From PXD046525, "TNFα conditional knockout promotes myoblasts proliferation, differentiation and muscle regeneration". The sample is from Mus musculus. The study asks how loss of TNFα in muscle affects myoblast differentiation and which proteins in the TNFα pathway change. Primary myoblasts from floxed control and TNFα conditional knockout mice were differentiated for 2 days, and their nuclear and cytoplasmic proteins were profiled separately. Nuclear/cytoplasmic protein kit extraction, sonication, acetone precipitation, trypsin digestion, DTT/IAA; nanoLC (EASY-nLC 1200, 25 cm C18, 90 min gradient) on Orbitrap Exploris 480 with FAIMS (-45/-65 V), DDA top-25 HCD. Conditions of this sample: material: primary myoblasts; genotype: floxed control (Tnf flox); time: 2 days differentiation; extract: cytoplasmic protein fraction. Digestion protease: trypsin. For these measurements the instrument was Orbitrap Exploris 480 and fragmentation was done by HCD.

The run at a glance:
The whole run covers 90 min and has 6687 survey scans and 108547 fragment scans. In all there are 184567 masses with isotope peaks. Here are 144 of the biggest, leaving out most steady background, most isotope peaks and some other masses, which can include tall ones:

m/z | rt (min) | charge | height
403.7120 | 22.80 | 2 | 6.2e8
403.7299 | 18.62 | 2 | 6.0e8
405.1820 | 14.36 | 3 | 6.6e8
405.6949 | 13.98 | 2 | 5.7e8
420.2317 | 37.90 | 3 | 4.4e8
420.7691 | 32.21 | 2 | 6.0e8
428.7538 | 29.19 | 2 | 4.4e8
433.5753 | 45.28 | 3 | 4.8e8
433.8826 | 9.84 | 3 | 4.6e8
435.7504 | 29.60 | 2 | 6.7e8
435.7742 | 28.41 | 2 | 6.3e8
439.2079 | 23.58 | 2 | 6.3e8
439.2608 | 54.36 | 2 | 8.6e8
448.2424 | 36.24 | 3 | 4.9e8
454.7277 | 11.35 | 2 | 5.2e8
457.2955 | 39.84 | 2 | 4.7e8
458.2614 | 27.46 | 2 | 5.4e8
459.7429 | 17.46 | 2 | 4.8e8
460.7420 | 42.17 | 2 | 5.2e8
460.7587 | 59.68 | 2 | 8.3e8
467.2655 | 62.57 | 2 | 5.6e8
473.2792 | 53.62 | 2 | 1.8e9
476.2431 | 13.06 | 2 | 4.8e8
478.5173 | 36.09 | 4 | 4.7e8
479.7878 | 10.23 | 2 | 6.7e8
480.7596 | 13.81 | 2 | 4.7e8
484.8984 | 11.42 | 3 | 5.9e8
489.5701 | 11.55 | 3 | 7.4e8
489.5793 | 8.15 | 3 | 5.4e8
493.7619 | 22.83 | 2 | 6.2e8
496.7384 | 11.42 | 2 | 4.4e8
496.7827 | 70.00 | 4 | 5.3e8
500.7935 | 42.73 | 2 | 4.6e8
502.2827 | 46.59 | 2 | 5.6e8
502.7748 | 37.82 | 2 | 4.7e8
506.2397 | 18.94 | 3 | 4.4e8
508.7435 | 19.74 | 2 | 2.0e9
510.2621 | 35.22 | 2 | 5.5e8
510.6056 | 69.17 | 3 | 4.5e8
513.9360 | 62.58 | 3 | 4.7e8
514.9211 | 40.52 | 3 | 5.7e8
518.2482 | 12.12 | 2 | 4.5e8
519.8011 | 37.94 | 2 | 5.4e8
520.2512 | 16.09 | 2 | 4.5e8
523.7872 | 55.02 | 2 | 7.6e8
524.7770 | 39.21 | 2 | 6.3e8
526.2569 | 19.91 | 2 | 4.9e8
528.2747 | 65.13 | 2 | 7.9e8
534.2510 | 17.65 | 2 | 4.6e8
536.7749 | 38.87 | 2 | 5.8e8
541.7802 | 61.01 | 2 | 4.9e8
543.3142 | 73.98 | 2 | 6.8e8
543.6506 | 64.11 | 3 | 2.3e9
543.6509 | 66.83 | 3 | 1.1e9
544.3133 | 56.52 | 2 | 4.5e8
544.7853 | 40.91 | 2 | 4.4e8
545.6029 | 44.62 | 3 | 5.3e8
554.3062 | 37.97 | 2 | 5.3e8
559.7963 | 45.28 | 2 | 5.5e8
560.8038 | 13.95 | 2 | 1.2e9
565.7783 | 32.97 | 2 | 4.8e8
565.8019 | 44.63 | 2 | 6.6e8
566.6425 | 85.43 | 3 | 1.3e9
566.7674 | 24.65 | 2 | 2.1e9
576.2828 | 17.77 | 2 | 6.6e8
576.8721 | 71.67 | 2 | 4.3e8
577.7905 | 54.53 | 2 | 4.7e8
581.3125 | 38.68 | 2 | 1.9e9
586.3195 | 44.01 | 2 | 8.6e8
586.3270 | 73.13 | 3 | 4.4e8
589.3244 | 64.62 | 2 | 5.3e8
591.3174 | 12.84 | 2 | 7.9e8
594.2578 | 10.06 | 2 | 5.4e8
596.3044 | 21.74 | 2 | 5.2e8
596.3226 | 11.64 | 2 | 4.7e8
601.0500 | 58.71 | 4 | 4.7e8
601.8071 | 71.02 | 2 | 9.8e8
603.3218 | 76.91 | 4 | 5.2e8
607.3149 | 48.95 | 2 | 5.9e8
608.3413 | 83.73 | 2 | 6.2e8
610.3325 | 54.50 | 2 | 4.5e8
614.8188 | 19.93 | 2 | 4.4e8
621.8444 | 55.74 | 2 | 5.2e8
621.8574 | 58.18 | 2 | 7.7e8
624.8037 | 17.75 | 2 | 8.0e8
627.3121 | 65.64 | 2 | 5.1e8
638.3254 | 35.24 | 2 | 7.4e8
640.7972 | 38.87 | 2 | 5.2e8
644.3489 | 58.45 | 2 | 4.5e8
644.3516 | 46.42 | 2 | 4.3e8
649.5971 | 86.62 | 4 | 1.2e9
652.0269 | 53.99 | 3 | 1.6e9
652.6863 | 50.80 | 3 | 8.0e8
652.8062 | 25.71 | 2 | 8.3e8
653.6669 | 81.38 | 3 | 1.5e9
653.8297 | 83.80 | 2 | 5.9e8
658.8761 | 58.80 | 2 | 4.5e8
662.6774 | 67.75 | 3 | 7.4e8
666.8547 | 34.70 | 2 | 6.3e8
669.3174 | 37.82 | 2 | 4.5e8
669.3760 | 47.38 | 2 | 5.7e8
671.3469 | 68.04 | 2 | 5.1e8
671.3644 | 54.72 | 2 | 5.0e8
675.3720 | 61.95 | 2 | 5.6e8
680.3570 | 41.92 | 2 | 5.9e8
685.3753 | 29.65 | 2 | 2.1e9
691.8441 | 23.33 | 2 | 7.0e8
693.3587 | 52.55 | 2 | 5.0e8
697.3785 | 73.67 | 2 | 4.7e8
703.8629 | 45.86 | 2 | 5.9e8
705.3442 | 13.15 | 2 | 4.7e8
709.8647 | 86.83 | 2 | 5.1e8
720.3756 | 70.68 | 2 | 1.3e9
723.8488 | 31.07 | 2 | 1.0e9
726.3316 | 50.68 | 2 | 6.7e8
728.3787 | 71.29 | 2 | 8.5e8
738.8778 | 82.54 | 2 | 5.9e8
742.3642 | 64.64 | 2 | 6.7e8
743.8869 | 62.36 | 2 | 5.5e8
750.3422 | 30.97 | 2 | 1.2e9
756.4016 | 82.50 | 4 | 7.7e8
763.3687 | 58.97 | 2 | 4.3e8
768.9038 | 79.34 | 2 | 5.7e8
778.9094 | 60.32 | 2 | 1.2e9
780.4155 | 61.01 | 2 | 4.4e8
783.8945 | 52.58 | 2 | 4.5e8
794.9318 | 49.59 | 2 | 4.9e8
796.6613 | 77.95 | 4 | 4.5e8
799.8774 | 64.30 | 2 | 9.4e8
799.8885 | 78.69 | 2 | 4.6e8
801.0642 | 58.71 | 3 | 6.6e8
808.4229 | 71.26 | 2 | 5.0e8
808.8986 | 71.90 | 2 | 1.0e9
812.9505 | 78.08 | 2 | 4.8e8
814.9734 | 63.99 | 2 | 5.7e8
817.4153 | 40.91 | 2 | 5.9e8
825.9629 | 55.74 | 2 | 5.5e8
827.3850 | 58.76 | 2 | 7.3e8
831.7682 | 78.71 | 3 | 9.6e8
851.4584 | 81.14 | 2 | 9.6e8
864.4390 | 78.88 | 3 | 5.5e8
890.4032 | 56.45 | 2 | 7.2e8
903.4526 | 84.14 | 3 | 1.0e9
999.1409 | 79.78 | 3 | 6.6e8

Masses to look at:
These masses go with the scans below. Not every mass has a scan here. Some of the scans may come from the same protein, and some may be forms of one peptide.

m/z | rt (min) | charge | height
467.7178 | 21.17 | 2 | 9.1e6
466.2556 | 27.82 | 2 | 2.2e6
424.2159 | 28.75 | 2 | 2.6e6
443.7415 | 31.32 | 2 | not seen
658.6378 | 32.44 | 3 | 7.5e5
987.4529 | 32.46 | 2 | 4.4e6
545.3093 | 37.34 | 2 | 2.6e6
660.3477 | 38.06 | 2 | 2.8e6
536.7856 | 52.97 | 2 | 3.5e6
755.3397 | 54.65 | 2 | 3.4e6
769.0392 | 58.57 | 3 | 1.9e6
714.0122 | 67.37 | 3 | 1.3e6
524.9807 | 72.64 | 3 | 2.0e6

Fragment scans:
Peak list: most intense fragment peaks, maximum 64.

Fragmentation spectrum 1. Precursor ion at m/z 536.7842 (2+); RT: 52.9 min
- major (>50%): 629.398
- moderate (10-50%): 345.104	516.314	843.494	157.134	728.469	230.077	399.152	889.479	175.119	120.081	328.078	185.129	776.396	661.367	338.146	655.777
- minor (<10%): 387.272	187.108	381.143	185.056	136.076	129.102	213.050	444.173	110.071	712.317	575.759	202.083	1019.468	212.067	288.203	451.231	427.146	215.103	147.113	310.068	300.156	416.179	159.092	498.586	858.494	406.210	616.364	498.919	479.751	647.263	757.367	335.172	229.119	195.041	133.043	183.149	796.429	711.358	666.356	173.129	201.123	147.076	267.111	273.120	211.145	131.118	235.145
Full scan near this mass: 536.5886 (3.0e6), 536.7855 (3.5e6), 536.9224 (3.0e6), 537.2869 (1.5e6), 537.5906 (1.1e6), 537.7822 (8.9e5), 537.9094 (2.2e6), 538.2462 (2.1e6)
First choice: DNDVIEVLR, probability 99%
Source protein: Bis(monoacylglycero)phosphate synthase CLN5 (Cln5, Q3UMW8)
Matched peaks: y_1 = 175.119 | internal DV-CO = 187.108 | internal EV-CO = 201.123 | a_2 = 202.083 | b_2-H2O = 212.067 | b_2-NH3 = 213.050 | internal DV = 215.103 | internal EV = 229.119 | b_2 = 230.077 | y_2 = 288.203 | b_3-NH3 = 328.078 | b_3 = 345.104 | y_3 = 387.272 | a_4 = 416.179 | b_4-NH3 = 427.146 | b_4 = 444.173 | y_4 = 516.314 | y_5 = 629.398 | y_6 = 728.469 | y_7 = 843.494

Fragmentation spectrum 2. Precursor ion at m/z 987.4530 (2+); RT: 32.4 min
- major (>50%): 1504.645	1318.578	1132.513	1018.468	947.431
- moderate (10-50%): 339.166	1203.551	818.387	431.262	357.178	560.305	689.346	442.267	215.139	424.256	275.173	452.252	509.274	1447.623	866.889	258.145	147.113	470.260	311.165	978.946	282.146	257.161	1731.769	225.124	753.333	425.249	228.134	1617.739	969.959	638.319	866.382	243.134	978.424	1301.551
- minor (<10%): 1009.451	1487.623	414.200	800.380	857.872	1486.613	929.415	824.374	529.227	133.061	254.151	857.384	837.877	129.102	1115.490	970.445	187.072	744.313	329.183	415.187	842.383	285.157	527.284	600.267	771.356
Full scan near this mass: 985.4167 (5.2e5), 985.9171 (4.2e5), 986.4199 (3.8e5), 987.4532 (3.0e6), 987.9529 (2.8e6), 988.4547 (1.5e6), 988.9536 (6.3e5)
First choice: ELGGLGEDANAEEEEGVQK, probability 99%
Source protein: Protein canopy homolog 3 (Cnpy3, Q9DAU1)
Matched peaks: y_1-H2O = 129.102 | y_1 = 147.113 | internal GE = 187.072 | a_2 = 215.139 | b_2-H2O = 225.124 | internal VQ = 228.134 | b_2 = 243.134 | y_2-H2O = 257.161 | y_2-NH3 = 258.145 | y_2 = 275.173 | b_3-H2O = 282.146 | internal GVQ = 285.157 | a_4 = 329.183 | b_4-H2O = 339.166 | b_4 = 357.178 | internal EGVQ = 414.200 | y_4 = 431.262 | a_5 = 442.267 | b_5-H2O = 452.252 | b_5 = 470.260 | b_6-H2O = 509.274 | b_6 = 527.284 | y_5 = 560.305 | b_7-H2O = 638.319 | y_6 = 689.346 | y_14-NH3^2+ = 744.313 | b_8 = 771.356 | y_7-H2O = 800.380 | y_7 = 818.387 | b_9-H2O = 824.374 | y_16^2+ = 837.877 | b_9 = 842.383 | y_17-H2O^2+ = 857.384 | y_17-NH3^2+ = 857.872 | y_17^2+ = 866.382 | y_17^2+ isotope = 866.889 | y_8-H2O = 929.415 | y_8 = 947.431 | p-NH3^2+ = 978.946 | b_11-H2O = 1009.451 | y_9 = 1018.468 | y_10-NH3 = 1115.490 | y_10 = 1132.513 | y_11 = 1203.551 | y_12-NH3 = 1301.551 | y_12 = 1318.578 | y_13 = 1447.623 | y_14-NH3 = 1487.623 | y_14 = 1504.645 | y_15 = 1617.739 | y_17 = 1731.769

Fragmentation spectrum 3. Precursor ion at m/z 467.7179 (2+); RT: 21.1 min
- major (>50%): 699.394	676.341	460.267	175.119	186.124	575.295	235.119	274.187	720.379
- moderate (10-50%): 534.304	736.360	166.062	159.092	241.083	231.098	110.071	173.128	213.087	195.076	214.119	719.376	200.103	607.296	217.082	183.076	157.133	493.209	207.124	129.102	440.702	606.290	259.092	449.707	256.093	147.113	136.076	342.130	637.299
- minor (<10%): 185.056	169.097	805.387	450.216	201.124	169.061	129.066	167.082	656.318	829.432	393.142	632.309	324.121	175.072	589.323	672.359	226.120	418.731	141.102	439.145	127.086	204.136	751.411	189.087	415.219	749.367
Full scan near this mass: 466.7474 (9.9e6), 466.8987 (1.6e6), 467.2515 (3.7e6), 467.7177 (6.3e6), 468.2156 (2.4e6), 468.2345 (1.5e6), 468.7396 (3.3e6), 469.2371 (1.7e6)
First choice: EETDWVR, probability 99%
Source protein: Protein canopy homolog 3 (Cnpy3, Q9DAU1)
Matched peaks: W immonium = 159.092 | y_1 = 175.119 | a_2 = 231.098 | b_2-H2O = 241.083 | b_2 = 259.092 | y_2 = 274.187 | b_3-H2O = 342.130 | y_3 = 460.267 | y_4 = 575.295 | y_5 = 676.341 | y_6 = 805.387

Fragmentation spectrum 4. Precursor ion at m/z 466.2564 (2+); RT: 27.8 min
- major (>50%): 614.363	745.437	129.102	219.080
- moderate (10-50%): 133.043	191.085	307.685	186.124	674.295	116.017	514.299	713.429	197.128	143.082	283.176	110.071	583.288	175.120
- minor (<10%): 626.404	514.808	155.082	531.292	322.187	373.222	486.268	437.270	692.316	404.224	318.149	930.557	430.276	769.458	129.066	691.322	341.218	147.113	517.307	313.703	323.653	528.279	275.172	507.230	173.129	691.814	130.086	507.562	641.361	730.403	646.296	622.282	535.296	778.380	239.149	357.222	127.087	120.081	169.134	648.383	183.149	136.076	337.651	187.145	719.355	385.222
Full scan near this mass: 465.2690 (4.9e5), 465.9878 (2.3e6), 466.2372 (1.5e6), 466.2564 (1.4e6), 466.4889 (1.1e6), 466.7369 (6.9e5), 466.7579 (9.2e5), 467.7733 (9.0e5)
First choice: SMVPLTQR, probability 95%
Source protein: EKC/KEOPS complex subunit Lage3 (Lage3, Q9CR70)
Matched peaks: y_1 = 175.120 | a_2 = 191.085 | b_2 = 219.080 | y_5^2+ = 307.685 | b_3 = 318.149 | y_6^2+ = 357.222 | y_3 = 404.224 | y_4 = 517.307 | b_5 = 528.279 | y_5 = 614.363 | y_6 = 713.429

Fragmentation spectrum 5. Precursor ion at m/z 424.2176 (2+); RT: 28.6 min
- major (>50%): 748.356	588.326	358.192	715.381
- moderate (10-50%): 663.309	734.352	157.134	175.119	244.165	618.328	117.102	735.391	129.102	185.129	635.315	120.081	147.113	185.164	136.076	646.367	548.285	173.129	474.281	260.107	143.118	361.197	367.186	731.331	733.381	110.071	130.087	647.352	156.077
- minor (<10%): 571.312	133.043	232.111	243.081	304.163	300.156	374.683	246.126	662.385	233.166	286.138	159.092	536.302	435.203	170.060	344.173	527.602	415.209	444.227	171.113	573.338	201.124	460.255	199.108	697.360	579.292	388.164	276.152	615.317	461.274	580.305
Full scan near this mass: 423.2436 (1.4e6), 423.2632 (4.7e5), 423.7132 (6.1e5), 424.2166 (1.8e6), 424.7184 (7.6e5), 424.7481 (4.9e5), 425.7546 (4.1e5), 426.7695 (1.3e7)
First choice: LADLMER, probability 90%
Source protein: Aldehyde dehydrogenase 1A1 (Aldh1a1, P24549) (or a close relative)
Matched peaks: a_2 = 157.134 | y_1 = 175.119 | b_2 = 185.129 | b_3 = 300.156 | y_2 = 304.163 | y_3 = 435.203 | y_4 = 548.285 | y_5 = 663.309 | y_6 = 734.352

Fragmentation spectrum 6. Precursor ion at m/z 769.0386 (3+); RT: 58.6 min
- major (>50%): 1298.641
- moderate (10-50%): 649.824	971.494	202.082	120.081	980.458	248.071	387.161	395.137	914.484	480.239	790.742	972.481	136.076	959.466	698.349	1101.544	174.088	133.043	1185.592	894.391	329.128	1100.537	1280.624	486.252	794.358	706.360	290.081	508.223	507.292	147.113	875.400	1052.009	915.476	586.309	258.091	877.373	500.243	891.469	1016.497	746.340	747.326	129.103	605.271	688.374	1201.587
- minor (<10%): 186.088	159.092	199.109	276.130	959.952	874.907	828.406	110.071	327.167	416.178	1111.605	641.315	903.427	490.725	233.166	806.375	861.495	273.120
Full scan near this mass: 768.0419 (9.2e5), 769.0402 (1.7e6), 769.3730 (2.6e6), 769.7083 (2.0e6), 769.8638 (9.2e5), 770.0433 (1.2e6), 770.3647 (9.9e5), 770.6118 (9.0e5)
First choice: NSGQISC[+57.0215]FLPTEGPEYGHALK, probability 99%
Source protein: Activating signal cointegrator 1 complex subunit 3 (Ascc3, E9PZJ8)
Matched peaks: H immonium = 110.071 | F immonium = 120.081 | y_1-H2O = 129.103 | C(cam) immonium = 133.043 | Y immonium = 136.076 | y_1 = 147.113 | a_2 = 174.088 | internal GQ = 186.088 | internal PT = 199.109 | b_2 = 202.082 | internal SC[+57.0215] = 248.071 | internal SGQ = 273.120 | b_4 = 387.161 | internal SC[+57.0215]F = 395.137 | y_9^2+ = 486.252 | b_5 = 500.243 | internal ISC[+57.0215]F = 508.223 | y_12-NH3^2+ = 641.315 | y_12^2+ = 649.824 | y_6 = 688.374 | y_13^2+ = 706.360 | b_8 = 894.391 | y_16^2+ = 903.427 | y_8 = 914.484 | y_9 = 971.494 | y_10 = 1100.537 | y_10 isotope = 1101.544 | y_11 = 1201.587 | y_12-H2O = 1280.624 | y_12 = 1298.641

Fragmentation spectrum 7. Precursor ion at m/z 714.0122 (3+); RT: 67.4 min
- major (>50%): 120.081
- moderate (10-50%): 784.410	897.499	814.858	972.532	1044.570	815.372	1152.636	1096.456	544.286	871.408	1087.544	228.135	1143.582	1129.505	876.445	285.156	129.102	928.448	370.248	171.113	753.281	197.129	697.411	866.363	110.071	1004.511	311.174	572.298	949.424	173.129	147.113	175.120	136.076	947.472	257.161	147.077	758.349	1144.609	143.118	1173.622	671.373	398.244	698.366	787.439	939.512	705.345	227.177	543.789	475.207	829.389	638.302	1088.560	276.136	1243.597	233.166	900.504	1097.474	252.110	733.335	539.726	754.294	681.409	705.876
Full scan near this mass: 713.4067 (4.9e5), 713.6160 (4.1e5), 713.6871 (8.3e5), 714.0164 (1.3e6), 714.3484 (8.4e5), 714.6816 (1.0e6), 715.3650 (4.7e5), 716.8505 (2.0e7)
First choice: NHQEEDLTEFLCANHVLK, probability 99%
Source protein: Protein canopy homolog 3 (Cnpy3, Q9DAU1)
Matched peaks: H immonium = 110.071 | F immonium = 120.081 | y_1-H2O = 129.102 | y_1 = 147.113 | b_2 = 252.110 | b_8-H2O^2+ = 475.207 | b_9-H2O^2+ = 539.726 | y_6 = 681.409 | b_6 = 753.281 | y_7 = 784.410 | b_7 = 866.363 | y_8 = 897.499 | y_9 = 1044.570 | b_9 = 1096.456 | y_10 = 1173.622

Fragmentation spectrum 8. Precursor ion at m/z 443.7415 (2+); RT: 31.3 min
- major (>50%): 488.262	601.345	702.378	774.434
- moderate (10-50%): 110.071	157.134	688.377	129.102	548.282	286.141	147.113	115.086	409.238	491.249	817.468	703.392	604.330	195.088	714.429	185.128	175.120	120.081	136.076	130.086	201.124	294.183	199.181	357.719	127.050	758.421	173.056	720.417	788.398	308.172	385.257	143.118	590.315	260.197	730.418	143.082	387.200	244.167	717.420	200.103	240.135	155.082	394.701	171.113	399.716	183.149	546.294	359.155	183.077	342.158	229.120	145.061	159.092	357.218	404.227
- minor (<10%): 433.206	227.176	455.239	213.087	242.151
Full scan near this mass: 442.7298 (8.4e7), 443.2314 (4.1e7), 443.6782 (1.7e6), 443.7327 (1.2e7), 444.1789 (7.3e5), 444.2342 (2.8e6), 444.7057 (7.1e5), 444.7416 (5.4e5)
First choice: GDLLGHFK, probability 98%
Source protein: Bis(monoacylglycero)phosphate synthase CLN5 (Cln5, Q3UMW8)
Matched peaks: H immonium = 110.071 | F immonium = 120.081 | y_1-H2O = 129.102 | y_1-NH3 = 130.086 | a_2 = 145.061 | y_1 = 147.113 | b_2 = 173.056 | b_3 = 286.141 | y_2 = 294.183 | internal LGH = 308.172 | internal GHF = 342.158 | y_6^2+ = 357.719 | internal LGHF = 455.239 | y_4 = 488.262 | y_5 = 601.345 | y_6 = 714.429

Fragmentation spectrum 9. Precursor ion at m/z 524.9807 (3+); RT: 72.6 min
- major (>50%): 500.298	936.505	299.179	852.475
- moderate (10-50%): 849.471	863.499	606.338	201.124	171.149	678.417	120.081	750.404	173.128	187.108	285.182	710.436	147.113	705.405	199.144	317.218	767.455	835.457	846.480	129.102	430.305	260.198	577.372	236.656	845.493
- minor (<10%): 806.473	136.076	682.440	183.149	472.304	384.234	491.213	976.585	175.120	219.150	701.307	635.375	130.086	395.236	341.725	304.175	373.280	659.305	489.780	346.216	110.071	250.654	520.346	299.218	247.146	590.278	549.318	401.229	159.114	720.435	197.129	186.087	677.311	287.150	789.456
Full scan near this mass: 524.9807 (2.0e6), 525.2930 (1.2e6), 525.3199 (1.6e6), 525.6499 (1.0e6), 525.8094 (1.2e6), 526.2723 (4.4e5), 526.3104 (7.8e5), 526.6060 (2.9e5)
First choice: FRPVPLGQTFLGIK, probability 99%
Source protein: Activating signal cointegrator 1 complex subunit 3 (Ascc3, E9PZJ8)
Matched peaks: F immonium = 120.081 | y_1-H2O = 129.102 | y_1-NH3 = 130.086 | y_1 = 147.113 | y_3^2+ = 159.114 | internal GQ = 186.087 | internal PV = 197.129 | b_4^2+ = 250.654 | y_2 = 260.198 | b_2-NH3 = 287.150 | b_5^2+ = 299.179 | b_2 = 304.175 | y_3 = 317.218 | b_7^2+ = 384.234 | y_7-NH3^2+ = 395.236 | b_3 = 401.229 | y_4 = 430.305 | a_4 = 472.304 | b_9-H2O^2+ = 489.780 | b_4 = 500.298 | y_5 = 577.372 | y_12^2+ = 635.375 | y_6 = 678.417 | a_6 = 682.440 | b_13-NH3^2+ = 705.405 | b_6 = 710.436 | b_7 = 767.455 | y_7-NH3 = 789.456 | y_7 = 806.473 | y_8-H2O = 845.493 | y_8-NH3 = 846.480 | y_8 = 863.499 | y_9 = 976.585

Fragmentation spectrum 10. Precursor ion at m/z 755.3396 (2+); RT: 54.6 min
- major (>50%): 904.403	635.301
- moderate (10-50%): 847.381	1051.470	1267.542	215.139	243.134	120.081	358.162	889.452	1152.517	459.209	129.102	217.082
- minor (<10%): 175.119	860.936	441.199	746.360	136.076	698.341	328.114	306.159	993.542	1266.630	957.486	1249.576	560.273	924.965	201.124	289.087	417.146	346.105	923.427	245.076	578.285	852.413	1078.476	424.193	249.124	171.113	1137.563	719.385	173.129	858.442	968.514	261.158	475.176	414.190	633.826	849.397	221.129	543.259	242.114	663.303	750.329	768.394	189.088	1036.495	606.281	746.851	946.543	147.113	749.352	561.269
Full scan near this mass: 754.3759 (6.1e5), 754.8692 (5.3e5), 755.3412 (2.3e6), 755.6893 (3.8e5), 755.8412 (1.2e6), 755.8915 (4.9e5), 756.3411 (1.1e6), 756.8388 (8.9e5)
First choice: LEDTFGPDPTMMR, probability 99%
Source protein: CCN family member 2 (Ccn2, P29268)
Matched peaks: F immonium = 120.081 | y_1 = 175.119 | internal DT-CO = 189.088 | a_2 = 215.139 | internal DT = 217.082 | internal TF-CO = 221.129 | b_2 = 243.134 | internal ED = 245.076 | internal TF = 249.124 | y_2 = 306.159 | b_3 = 358.162 | y_7^2+ = 424.193 | b_4-H2O = 441.199 | b_4 = 459.209 | a_5 = 578.285 | b_5 = 606.281 | y_5 = 635.301 | b_6 = 663.303 | y_6 = 750.329 | y_7 = 847.381 | y_8 = 904.403 | y_9 = 1051.470 | y_10 = 1152.517 | y_11 = 1267.542

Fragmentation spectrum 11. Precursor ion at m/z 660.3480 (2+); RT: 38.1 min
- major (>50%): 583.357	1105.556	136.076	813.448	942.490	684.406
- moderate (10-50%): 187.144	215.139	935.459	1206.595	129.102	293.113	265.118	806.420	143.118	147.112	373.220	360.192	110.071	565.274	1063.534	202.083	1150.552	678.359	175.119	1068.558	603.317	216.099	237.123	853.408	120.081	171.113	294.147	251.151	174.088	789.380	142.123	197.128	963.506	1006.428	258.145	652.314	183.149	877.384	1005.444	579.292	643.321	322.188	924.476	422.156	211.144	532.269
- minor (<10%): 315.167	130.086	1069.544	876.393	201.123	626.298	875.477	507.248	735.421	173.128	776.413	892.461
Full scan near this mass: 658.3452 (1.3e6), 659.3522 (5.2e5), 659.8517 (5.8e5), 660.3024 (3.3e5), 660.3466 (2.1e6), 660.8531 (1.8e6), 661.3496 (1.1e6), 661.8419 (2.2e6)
First choice: ITYEETPLPTR, probability 99%
Source protein: Bis(monoacylglycero)phosphate synthase CLN5 (Cln5, Q3UMW8)
Matched peaks: Y immonium = 136.076 | y_1 = 175.119 | internal PL-CO = 183.149 | a_2 = 187.144 | b_2-H2O = 197.128 | internal PL = 211.144 | b_2 = 215.139 | internal TY-CO = 237.123 | internal TY = 265.118 | internal YE = 293.113 | b_3-H2O = 360.192 | y_3 = 373.220 | internal YEE = 422.156 | b_4 = 507.248 | y_5 = 583.357 | y_6 = 684.406 | y_7 = 813.448 | y_8-H2O = 924.476 | y_8 = 942.490 | y_9 = 1105.556 | y_10 = 1206.595
Probable second peptide in the scan: GLSQEQLNEFR, charge 2, m/z 660.84; its peaks: b_2 = 171.113 | b_3 = 258.145 | y_2 = 322.188 | y_4 = 565.274 | y_5 = 678.359 | y_6 = 806.420 | y_7 = 935.459 | y_9 = 1150.552

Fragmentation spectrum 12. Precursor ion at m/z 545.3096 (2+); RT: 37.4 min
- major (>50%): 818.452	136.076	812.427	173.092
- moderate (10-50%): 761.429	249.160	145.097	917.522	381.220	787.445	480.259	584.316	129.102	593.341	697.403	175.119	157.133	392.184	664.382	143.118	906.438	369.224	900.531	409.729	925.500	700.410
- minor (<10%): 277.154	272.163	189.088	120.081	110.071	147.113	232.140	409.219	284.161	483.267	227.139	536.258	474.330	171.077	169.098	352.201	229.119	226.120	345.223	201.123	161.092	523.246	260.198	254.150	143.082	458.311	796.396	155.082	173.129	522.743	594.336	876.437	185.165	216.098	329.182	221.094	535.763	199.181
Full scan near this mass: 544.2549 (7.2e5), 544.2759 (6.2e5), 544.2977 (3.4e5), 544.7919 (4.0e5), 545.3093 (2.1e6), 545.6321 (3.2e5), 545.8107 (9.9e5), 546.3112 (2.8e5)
First choice: TAVGPALAAYR, probability 99%
Source protein: CCN family member 2 (Ccn2, P29268)
Matched peaks: Y immonium = 136.076 | internal AA = 143.082 | a_2 = 145.097 | b_2-H2O = 155.082 | internal PA = 169.098 | b_2 = 173.092 | y_1 = 175.119 | internal GPA = 226.120 | b_3-H2O = 254.150 | b_3 = 272.163 | b_4 = 329.182 | y_7^2+ = 381.220 | y_3 = 409.219 | y_8^2+ = 409.729 | y_4 = 480.259 | y_5 = 593.341 | y_6 = 664.382 | y_7 = 761.429 | y_8 = 818.452 | y_9 = 917.522

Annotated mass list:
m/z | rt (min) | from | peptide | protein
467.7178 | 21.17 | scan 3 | EETDWVR | Cnpy3
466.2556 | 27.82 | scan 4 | SMVPLTQR | Lage3
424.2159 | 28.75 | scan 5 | LADLMER | Aldh1a1 (or a close relative)
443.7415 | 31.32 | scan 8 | GDLLGHFK | Cln5
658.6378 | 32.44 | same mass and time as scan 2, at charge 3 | ELGGLGEDANAEEEEGVQK | Cnpy3
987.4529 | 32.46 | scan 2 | ELGGLGEDANAEEEEGVQK | Cnpy3
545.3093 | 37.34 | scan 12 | TAVGPALAAYR | Ccn2
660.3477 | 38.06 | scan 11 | ITYEETPLPTR | Cln5
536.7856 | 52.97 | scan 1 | DNDVIEVLR | Cln5
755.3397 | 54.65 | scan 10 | LEDTFGPDPTMMR | Ccn2
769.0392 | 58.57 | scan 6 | NSGQISC[+57.0215]FLPTEGPEYGHALK | Ascc3
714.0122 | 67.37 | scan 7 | NHQEEDLTEFLCANHVLK | Cnpy3
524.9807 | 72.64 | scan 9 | FRPVPLGQTFLGIK | Ascc3

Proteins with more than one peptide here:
- Scans 1, 8 and 11: 3 peptides of Bis(monoacylglycero)phosphate synthase CLN5 (Cln5, Q3UMW8). These scans cover residues 71-79, 90-97 and 324-334 of its 341 residues.
- Scans 2, 3 and 7: 3 peptides of Protein canopy homolog 3 (Cnpy3, Q9DAU1). These scans cover residues 38-44, 183-200 and 246-264 of its 276 residues.
- Scans 6 and 9: 2 peptides of Activating signal cointegrator 1 complex subunit 3 (Ascc3, E9PZJ8). These scans cover residues 677-690 and 742-762 of its 2198 residues.
- Scans 10 and 12: 2 peptides of CCN family member 2 (Ccn2, P29268). These scans cover residues 172-195 of its 348 residues.